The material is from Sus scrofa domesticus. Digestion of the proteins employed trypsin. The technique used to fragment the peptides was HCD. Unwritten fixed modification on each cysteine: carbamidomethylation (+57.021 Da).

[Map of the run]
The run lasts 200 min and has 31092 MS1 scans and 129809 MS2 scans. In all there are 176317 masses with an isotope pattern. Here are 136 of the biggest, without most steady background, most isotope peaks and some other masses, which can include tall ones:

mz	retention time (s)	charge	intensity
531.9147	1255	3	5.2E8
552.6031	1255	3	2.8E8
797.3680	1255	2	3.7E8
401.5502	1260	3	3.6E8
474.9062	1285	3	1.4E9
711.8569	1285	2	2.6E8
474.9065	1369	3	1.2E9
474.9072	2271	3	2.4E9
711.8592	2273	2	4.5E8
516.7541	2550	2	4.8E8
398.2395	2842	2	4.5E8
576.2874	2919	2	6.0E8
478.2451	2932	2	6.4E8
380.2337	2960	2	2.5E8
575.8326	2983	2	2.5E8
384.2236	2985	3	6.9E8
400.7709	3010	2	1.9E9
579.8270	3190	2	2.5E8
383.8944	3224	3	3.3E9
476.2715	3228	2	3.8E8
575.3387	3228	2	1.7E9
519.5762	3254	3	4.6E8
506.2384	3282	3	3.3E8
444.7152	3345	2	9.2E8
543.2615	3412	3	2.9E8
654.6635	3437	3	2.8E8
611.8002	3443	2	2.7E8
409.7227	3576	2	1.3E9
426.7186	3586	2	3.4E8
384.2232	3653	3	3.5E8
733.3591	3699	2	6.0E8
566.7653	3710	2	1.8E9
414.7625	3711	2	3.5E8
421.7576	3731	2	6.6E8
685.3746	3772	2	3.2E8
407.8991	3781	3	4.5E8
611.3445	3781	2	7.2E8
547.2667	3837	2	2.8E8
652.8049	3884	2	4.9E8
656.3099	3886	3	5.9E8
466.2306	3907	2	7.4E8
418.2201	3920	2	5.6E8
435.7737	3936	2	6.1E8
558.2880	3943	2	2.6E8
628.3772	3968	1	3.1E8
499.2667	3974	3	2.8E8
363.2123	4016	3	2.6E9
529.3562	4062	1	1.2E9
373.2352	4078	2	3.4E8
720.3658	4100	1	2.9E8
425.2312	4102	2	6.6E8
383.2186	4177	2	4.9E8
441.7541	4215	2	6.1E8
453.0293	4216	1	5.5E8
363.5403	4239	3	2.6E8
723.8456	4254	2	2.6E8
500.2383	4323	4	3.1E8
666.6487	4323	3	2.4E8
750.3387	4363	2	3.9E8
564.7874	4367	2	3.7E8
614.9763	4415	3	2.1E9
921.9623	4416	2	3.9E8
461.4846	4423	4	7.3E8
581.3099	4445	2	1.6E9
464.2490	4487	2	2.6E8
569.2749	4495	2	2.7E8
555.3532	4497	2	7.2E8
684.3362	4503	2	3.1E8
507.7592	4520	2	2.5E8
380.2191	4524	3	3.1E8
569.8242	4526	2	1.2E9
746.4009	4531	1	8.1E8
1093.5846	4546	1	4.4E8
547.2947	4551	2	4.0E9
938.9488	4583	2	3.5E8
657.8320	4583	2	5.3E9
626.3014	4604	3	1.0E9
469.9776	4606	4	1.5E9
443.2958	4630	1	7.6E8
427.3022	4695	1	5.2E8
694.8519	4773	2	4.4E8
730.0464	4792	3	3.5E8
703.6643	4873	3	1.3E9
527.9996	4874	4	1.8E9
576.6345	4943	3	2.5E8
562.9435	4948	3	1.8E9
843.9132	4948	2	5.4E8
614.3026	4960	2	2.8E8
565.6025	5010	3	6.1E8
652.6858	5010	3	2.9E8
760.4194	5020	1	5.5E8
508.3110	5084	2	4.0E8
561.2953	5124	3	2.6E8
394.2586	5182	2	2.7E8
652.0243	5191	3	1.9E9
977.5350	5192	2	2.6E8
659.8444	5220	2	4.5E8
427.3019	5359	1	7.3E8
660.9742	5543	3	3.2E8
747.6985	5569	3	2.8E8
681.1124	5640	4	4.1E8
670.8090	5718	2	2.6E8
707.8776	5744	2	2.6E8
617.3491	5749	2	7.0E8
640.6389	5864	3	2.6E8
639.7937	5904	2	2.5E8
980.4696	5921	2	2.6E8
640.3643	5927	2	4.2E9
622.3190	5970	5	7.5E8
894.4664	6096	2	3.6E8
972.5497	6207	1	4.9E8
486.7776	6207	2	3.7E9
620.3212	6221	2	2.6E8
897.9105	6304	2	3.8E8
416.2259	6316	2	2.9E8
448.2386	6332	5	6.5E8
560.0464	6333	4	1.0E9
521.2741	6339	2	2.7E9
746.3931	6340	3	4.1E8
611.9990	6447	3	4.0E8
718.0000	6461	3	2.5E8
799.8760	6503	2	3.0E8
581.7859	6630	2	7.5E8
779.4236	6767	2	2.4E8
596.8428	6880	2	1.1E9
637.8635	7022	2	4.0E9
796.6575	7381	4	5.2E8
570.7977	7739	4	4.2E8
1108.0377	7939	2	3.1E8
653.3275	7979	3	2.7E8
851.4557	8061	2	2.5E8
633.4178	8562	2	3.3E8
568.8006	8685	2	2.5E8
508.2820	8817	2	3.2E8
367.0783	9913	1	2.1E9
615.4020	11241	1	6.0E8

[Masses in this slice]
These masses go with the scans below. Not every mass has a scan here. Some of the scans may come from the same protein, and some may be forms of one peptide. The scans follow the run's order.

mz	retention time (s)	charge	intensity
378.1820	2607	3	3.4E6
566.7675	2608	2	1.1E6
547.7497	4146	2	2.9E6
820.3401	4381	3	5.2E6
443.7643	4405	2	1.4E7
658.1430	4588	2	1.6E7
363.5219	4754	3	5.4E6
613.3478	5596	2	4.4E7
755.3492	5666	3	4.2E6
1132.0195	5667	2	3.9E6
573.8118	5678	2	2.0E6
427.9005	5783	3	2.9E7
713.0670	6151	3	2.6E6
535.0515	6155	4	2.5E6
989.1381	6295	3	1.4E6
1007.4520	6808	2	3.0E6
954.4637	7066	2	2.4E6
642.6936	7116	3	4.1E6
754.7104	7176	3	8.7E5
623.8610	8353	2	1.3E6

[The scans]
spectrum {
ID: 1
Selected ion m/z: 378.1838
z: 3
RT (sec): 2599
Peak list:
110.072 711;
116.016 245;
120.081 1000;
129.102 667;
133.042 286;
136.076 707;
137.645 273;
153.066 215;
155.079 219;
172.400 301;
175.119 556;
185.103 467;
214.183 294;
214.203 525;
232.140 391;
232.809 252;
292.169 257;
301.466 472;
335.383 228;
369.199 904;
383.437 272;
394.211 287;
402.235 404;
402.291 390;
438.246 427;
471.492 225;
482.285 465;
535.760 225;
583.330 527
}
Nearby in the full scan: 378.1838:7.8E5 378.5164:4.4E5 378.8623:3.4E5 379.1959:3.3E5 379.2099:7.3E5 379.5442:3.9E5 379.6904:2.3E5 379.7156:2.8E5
Candidates: {"CNAGFTLHGR": "probable, 90%"}
Protein: Membrane cofactor protein (CD46, O02839)
Fragment matches: y1 at 175.119 | y2 at 232.140 | y3 at 369.199 | y3++ at 185.103 | y4 at 482.285 | y5 at 583.330 | y5++ at 292.169 | y7++ at 394.211 | a1 at 133.042 | immonium H at 110.072 | immonium F at 120.081

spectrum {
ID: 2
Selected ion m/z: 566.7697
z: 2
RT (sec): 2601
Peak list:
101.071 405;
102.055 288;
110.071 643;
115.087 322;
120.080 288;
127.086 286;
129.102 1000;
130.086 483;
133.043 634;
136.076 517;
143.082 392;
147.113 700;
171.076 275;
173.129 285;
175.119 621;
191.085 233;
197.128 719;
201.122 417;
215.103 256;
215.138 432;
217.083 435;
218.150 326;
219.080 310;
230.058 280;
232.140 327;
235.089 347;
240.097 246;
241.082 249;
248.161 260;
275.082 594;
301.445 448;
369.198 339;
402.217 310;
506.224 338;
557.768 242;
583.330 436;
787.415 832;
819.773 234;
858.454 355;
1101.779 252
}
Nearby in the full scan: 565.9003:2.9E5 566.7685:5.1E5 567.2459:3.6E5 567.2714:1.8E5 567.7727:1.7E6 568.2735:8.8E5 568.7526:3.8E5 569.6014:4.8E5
Same neutral mass as scan 1, at another charge and at about the same time. Shared peaks include that scan's y1, y2, y3 and y5.
Candidates: {"CNAGFTLHGR": "secure, 99%"}
Protein: Membrane cofactor protein (CD46, O02839)
Fragment matches: y1 at 175.119 | y2 at 232.140 | y3 at 369.198 | y5 at 583.330 | y7 at 787.415 | y8 at 858.454 | b2 at 275.082 | a1 at 133.043 | precursor-H2O++ at 557.768 | immonium H at 110.071 | immonium F at 120.080

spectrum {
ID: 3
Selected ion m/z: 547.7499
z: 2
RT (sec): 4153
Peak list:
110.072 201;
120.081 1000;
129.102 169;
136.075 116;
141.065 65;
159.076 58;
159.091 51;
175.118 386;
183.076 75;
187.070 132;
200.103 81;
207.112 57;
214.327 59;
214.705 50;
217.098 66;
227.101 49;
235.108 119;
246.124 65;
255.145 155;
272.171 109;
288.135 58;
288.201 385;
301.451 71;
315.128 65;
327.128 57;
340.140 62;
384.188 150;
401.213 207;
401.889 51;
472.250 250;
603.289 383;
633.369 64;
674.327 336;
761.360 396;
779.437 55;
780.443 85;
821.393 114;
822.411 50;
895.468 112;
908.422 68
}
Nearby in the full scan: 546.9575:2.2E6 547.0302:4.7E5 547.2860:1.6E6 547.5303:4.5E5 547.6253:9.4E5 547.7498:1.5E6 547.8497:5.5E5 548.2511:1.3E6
Candidates: {"ADFSAMAPER": "secure, 99%"}
Protein: Serpin family B member 9 (A0A8D1A0S4)
Fragment matches: y1 at 175.118 | y3 at 401.213 | y4 at 472.250 | y5 at 603.289 | y6 at 674.327 | y7 at 761.360 | y8 at 908.422 | b2 at 187.070 | y3-NH3 at 384.188 | a2 at 159.076 | internal FS-CO at 207.112 | internal FS-H2O at 217.098 | internal PE at 227.101 | internal FS at 235.108 | immonium F at 120.081

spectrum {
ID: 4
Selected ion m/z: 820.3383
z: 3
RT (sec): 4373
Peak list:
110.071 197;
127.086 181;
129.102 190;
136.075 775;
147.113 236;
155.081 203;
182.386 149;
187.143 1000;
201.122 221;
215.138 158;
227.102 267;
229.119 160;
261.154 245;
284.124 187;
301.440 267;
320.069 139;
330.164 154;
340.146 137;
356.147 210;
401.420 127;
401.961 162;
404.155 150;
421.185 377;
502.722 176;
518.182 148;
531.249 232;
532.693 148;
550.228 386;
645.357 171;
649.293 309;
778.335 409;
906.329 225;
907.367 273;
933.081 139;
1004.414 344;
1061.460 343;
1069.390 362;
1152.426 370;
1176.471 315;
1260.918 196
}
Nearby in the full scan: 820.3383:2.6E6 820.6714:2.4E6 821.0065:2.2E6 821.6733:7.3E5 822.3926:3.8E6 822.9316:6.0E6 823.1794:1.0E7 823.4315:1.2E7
Candidates: {"ATYGCHDTYTLDGPEEVECNK": "secure, 99%"}
Protein: Beta-2-glycoprotein 1 (APOH, A0A8D1VIU0)
Fragment matches: y1 at 147.113 | y2 at 261.154 | y3 at 421.185 | y4 at 550.228 | y5 at 649.293 | y6 at 778.335 | y7 at 907.367 | y8 at 1004.414 | y8++ at 502.722 | y9 at 1061.460 | y10 at 1176.471 | b8 at 906.329 | b9 at 1069.390 | y1-H2O at 129.102 | y3-NH3 at 404.155 | b2-H2O at 155.081 | b10-H2O at 1152.426 | internal TL-CO at 187.143 | internal LD-CO at 201.122 | internal TL at 215.138 | internal PE at 227.102 | internal LD at 229.119 | internal GPE at 284.124 | internal TLD at 330.164 | internal YGCH at 518.182 | immonium H at 110.071 | immonium Y at 136.075

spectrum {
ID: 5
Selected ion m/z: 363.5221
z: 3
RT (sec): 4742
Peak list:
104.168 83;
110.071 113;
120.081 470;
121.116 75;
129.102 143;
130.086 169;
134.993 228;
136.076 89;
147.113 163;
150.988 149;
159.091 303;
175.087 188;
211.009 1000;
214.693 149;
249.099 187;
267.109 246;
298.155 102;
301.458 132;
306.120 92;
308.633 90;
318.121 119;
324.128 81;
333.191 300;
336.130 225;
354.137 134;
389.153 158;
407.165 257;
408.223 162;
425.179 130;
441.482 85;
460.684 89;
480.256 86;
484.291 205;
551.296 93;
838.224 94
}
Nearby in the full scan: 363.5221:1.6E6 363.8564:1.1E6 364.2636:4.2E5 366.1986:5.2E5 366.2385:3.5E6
Candidates: {"EHSALAFWK": "secure, 99%"}
Protein: Beta-2-glycoprotein 1 (APOH, A0A8D1VIU0)
Fragment matches: y1 at 147.113 | y2 at 333.191 | y3 at 480.256 | y4 at 551.296 | b2 at 267.109 | b3 at 354.137 | b4 at 425.179 | y1-H2O at 129.102 | y1-NH3 at 130.086 | b2-H2O at 249.099 | b3-H2O at 336.130 | b4-H2O at 407.165 | immonium H at 110.071 | immonium F at 120.081 | immonium W at 159.091

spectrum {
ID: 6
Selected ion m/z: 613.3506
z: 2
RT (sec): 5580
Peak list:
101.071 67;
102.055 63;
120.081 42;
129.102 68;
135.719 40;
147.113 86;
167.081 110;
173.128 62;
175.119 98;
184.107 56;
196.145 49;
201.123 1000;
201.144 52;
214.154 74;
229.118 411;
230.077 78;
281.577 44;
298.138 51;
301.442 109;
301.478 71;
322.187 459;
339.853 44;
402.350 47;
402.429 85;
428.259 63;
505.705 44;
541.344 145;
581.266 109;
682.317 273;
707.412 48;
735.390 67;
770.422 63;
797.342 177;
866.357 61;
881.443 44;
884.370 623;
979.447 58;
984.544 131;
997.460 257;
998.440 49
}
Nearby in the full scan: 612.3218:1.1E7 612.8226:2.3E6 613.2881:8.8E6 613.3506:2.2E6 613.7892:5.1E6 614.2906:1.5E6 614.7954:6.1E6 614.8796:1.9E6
Candidates: not identified

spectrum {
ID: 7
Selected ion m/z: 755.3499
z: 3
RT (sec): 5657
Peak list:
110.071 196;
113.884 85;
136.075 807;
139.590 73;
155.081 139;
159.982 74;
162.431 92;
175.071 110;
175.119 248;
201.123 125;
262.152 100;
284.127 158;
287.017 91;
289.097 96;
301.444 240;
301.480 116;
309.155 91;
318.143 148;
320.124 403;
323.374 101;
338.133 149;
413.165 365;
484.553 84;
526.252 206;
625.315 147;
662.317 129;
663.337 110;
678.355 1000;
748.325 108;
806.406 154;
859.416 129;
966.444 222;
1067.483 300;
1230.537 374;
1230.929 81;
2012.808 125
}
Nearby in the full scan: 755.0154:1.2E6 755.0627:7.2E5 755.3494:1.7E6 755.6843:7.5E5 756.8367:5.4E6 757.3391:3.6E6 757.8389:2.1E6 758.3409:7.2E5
Candidates: {"SSYAPGEEIVYTCQPGYVSR isolated at M+1": "probable, 90%"}
Protein: Beta-2-glycoprotein 1 (APOH, A0A8D1VIU0)
Fragment matches: y1 at 175.119 | y2 at 262.152 | y6 at 678.355 | y7 at 806.406 | y8 at 966.444 | y9 at 1067.483 | y10 at 1230.537 | b2 at 175.071 | b3 at 338.133 | b3-H2O at 320.124 | internal PG at 155.081 | internal CQ at 289.097 | internal PGY at 318.143 | internal PGEE at 413.165 | internal PGEEI at 526.252 | internal PGEEIV at 625.315 | immonium Y at 136.075

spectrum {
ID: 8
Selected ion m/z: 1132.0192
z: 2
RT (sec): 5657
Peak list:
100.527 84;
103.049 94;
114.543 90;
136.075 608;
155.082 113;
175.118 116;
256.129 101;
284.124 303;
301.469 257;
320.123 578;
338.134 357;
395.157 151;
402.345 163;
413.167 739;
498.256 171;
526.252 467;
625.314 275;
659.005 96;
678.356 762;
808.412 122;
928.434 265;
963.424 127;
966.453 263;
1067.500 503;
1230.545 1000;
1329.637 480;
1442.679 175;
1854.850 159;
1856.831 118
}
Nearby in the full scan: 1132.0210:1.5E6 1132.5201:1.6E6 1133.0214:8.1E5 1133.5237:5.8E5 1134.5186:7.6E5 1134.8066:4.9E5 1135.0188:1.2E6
Candidates: {"SSYAPGEEIVYTCQPGYVSR": "probable, 90%"}
Protein: Beta-2-glycoprotein 1 (APOH, A0A8D1VIU0)
Fragment matches: y1 at 175.118 | y6 at 678.356 | y8 at 966.453 | y9 at 1067.500 | y10 at 1230.545 | y11 at 1329.637 | y16 at 1854.850 | b3 at 338.134 | b3-H2O at 320.123 | internal PG at 155.082 | internal PGE at 284.124 | internal PGEE at 413.167 | internal PGEEI at 526.252 | internal PGEEIV at 625.314 | immonium Y at 136.075

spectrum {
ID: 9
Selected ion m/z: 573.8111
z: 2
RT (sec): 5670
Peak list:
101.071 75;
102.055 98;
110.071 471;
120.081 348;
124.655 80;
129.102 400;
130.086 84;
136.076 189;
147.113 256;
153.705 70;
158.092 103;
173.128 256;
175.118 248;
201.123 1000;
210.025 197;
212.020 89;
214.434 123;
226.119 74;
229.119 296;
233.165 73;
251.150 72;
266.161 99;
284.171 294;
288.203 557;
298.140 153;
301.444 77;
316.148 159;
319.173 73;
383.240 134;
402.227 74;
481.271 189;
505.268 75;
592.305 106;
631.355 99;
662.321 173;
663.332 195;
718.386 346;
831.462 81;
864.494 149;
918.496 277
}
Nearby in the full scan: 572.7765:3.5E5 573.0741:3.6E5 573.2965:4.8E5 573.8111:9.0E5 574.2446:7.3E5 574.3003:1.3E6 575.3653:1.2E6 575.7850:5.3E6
Candidates: {"DLSLSTFVHK": "secure, 99%"}
Protein: Serpin family B member 9 (A0A8D1A0S4)
Fragment matches: y1 at 147.113 | y2 at 284.171 | y3 at 383.240 | y5 at 631.355 | y6 at 718.386 | y7 at 831.462 | y8 at 918.496 | b2 at 229.119 | b3 at 316.148 | y1-H2O at 129.102 | y1-NH3 at 130.086 | y2-H2O at 266.161 | b3-H2O at 298.140 | a2 at 201.123 | immonium H at 110.071 | immonium F at 120.081

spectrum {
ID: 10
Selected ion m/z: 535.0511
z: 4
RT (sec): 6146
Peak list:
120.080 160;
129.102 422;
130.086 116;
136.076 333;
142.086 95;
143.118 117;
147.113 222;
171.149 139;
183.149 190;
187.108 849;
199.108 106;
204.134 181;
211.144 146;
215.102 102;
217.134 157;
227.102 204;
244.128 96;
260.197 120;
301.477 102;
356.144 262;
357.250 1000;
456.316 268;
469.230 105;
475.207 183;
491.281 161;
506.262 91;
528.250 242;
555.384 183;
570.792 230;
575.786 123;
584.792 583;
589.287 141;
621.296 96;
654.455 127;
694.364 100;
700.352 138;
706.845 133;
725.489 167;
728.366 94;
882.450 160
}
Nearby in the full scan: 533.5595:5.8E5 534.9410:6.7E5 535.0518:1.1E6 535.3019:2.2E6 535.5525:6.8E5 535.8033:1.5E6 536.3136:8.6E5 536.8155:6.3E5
Candidates: {"GRTCPKPEELPFAVVVPLK": "secure, 99%"}
Protein: Beta-2-glycoprotein 1 (APOH, A0A8D1VIU0)
Fragment matches: y1 at 147.113 | y2 at 260.197 | y3 at 357.250 | y4 at 456.316 | y5 at 555.384 | y6 at 654.455 | y7 at 725.489 | b4 at 475.207 | b6 at 700.352 | b9++ at 528.250 | b10++ at 584.792 | b12++ at 706.845 | y1-H2O at 129.102 | y1-NH3 at 130.086 | b10-H2O++ at 575.786 | b16-NH3++ at 882.450 | internal LP-CO at 183.149 | internal PE-CO at 199.108 | internal LP at 211.144 | internal PE at 227.102 | internal PEE at 356.144 | internal PEEL at 469.230 | immonium F at 120.080

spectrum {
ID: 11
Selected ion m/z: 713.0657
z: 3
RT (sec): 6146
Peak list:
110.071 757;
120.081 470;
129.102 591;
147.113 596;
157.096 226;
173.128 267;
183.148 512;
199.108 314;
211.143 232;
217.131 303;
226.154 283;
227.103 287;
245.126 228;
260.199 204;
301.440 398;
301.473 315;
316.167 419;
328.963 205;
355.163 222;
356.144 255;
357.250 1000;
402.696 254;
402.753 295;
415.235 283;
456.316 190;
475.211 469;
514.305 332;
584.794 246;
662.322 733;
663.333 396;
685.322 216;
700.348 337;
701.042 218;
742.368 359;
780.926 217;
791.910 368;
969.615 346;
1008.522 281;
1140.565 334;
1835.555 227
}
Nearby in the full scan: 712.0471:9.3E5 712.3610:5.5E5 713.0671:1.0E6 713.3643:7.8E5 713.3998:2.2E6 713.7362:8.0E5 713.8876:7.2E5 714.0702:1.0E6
Same neutral mass as scan 10, in a different charge state and at about the same time. Shared peaks include scan 10's b4, b6, b10++, y1, y2, y3 and y4.
Candidates: {"GRTCPKPEELPFAVVVPLK": "secure, 99%"}
Protein: Beta-2-glycoprotein 1 (APOH, A0A8D1VIU0)
Fragment matches: y1 at 147.113 | y2 at 260.199 | y3 at 357.250 | y4 at 456.316 | y9 at 969.615 | b4 at 475.211 | b6 at 700.348 | b10++ at 584.794 | b13++ at 742.368 | b14++ at 791.910 | y1-H2O at 129.102 | internal PFA at 316.167 | internal PEE at 356.144 | internal PFAV at 415.235 | internal PFAVV at 514.305 | immonium F at 120.081

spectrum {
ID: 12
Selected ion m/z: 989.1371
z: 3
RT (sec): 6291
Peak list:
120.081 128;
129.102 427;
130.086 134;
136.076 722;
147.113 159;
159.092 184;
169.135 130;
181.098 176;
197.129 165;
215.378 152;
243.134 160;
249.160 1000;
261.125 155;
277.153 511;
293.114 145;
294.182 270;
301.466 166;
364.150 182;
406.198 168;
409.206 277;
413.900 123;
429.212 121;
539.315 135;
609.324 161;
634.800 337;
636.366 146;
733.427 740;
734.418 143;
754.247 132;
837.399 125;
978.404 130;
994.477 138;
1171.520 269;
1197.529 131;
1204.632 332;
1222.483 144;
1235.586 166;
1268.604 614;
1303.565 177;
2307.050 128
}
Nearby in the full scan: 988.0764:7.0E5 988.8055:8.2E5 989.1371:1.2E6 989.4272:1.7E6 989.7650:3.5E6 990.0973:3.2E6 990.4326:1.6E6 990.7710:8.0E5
Candidates: {"CTEEGKWSPDLPVCTPITCPPPPTPK isolated at M+1": "probable, 90%"}
Protein: Beta-2-glycoprotein 1 (APOH, A0A8D1VIU0)
Fragment matches: y1 at 147.113 | y5 at 539.315 | y6 at 636.366 | y7 at 733.427 | y11 at 1204.632 | b8 at 978.404 | b11 at 1303.565 | y1-H2O at 129.102 | y1-NH3 at 130.086 | immonium W at 159.092

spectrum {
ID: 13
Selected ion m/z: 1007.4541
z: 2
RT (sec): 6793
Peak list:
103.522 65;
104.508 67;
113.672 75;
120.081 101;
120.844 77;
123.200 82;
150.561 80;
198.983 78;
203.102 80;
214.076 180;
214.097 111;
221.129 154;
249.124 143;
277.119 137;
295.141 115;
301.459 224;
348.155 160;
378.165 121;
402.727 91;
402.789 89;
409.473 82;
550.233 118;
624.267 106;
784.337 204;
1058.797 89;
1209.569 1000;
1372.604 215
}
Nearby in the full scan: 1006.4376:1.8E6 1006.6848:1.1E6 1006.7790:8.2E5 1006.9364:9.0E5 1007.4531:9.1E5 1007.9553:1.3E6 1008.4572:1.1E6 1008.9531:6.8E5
Candidates: {"YTTFEYPNTISFTCNR": "probable, 90%"}
Protein: Beta-2-glycoprotein 1 (APOH, A0A8D1VIU0)
Fragment matches: y4 at 550.233 | y6 at 784.337 | y10 at 1209.569 | y11 at 1372.604 | b3-H2O at 348.155 | b5-H2O at 624.267 | internal TT at 203.102 | internal TF-CO at 221.129 | internal TF at 249.124 | internal FE at 277.119 | internal TFE at 378.165 | immonium F at 120.081

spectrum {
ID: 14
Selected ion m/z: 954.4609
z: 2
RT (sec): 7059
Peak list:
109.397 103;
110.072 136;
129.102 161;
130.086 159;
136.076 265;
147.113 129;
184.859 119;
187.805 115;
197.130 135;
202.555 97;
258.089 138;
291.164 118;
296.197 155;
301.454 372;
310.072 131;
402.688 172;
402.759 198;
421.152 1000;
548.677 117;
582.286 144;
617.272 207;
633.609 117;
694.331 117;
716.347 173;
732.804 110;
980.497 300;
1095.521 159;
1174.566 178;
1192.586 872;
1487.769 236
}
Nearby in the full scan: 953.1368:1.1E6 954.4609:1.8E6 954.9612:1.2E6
Candidates: {"CPYPVVPN(+0.98)GEIVSGFGSK": "secure, 98%"}
Protein: Membrane cofactor protein (CD46, O02839)
Fragment matches: y1 at 147.113 | y3 at 291.164 | y6 at 582.286 | y10 at 980.497 | y11 at 1095.521 | y12 at 1192.586 | y15 at 1487.769 | b2 at 258.089 | b3 at 421.152 | b5 at 617.272 | b6 at 716.347 | y1-H2O at 129.102 | y1-NH3 at 130.086 | y12-H2O at 1174.566 | internal PVV at 296.197 | immonium Y at 136.076

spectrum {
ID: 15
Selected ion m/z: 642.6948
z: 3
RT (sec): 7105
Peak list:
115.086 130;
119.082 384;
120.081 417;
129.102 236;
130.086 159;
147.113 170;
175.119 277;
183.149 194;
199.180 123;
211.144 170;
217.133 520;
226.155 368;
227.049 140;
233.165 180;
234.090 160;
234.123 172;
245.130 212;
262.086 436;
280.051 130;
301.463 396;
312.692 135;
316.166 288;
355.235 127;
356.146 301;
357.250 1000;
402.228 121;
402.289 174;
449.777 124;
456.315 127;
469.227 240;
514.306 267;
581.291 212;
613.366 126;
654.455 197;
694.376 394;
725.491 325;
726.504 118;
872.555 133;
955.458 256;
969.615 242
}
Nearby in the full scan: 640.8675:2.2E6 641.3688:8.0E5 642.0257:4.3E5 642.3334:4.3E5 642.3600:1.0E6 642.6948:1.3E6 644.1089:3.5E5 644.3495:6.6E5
Candidates: {"TCPKPEELPFAVVVPLK isolated at M+2": "secure, 99%"}
Protein: Beta-2-glycoprotein 1 (APOH, A0A8D1VIU0)
Fragment matches: y1 at 147.113 | y3 at 357.250 | y4 at 456.315 | y6 at 654.455 | y7 at 725.491 | y8 at 872.555 | y9 at 969.615 | b2 at 262.086 | b8 at 955.458 | y1-H2O at 129.102 | y1-NH3 at 130.086 | b4-H2O at 469.227 | a2 at 234.090 | internal PFA at 316.166 | internal PEE at 356.146 | internal PFAVV at 514.306 | internal PKPEE at 581.291 | internal PFAVVV at 613.366 | internal PKPEEL at 694.376 | immonium F at 120.081

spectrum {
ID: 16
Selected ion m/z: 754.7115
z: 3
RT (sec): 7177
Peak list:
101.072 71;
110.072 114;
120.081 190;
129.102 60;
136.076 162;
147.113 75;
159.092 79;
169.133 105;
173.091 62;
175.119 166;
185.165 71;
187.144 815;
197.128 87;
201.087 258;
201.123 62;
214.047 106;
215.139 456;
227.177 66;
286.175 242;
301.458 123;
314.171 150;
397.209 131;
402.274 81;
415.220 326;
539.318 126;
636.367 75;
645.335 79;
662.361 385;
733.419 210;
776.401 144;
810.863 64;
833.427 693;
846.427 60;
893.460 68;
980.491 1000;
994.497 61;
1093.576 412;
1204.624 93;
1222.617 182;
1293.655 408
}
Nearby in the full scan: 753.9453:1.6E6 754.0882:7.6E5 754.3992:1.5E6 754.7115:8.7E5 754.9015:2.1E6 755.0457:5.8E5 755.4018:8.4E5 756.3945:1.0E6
Candidates: {"WSPDLPVCTPITCPPPPTPK isolated at M+2": "probable, 90%"}
Protein: Beta-2-glycoprotein 1 (APOH, A0A8D1VIU0)
Fragment matches: y1 at 147.113 | y5 at 539.318 | y6 at 636.367 | y7 at 733.419 | y8 at 893.460 | y9 at 994.497 | y11 at 1204.624 | y1-H2O at 129.102 | immonium W at 159.092

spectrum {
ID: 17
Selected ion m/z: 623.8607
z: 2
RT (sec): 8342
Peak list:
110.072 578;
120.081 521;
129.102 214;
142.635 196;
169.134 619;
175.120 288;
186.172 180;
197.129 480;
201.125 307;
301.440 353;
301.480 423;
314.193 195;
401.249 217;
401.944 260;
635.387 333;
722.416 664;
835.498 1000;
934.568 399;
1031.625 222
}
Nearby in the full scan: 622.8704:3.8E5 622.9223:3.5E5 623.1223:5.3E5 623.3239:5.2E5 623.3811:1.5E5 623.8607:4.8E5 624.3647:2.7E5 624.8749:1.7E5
Candidates: {"SGAPVLSLLSFR": "secure, 99%"}
Protein: Proteasomal ATPase associated factor 1 (A0A8D1S4Z8)
Fragment matches: y1 at 175.120 | y5 at 635.387 | y6 at 722.416 | y7 at 835.498 | y8 at 934.568 | y9 at 1031.625 | internal PV-CO at 169.134 | internal PV at 197.129 | immonium F at 120.081

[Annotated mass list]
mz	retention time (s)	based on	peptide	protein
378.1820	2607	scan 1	CNAGFTLHGR	CD46
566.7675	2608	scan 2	CNAGFTLHGR	CD46
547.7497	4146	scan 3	ADFSAMAPER	Serpin family B member 9 (A0A8D1A0S4)
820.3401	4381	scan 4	ATYGCHDTYTLDGPEEVECNK	APOH
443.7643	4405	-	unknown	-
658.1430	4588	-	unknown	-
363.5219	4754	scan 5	EHSALAFWK	APOH
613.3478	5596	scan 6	unknown	-
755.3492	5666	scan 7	SSYAPGEEIVYTCQPGYVSR isolated at M+1	APOH
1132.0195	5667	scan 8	SSYAPGEEIVYTCQPGYVSR	APOH
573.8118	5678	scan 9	DLSLSTFVHK	Serpin family B member 9 (A0A8D1A0S4)
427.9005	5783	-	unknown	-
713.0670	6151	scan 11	GRTCPKPEELPFAVVVPLK	APOH
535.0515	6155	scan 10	GRTCPKPEELPFAVVVPLK	APOH
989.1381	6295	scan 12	CTEEGKWSPDLPVCTPITCPPPPTPK isolated at M+1	APOH
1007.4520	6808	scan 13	YTTFEYPNTISFTCNR	APOH
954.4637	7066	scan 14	CPYPVVPN(+0.98)GEIVSGFGSK	CD46
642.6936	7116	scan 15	TCPKPEELPFAVVVPLK isolated at M+2	APOH
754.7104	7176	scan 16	WSPDLPVCTPITCPPPPTPK isolated at M+2	APOH
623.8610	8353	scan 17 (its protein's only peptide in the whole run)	SGAPVLSLLSFR	Proteasomal ATPase associated factor 1 (A0A8D1S4Z8) (rests on one peptide)

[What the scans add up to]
- Scans 1, 2 and 14: 2 peptides of Membrane cofactor protein (CD46, O02839). These scans cover residues 237-254 and 265-274 of its 363 residues.
- Scans 3 and 9: 2 peptides of Serpin family B member 9 (A0A8D1A0S4). These scans cover residues 418-437 of its 495 residues.
- Scans 4, 5, 7, 8, 10, 11, 12, 13, 15 and 16: 8 peptides of Beta-2-glycoprotein 1 (APOH, A0A8D1VIU0). These scans cover residues 20-58, 97-112, 124-149, 230-250 and 328-336 of its 345 residues.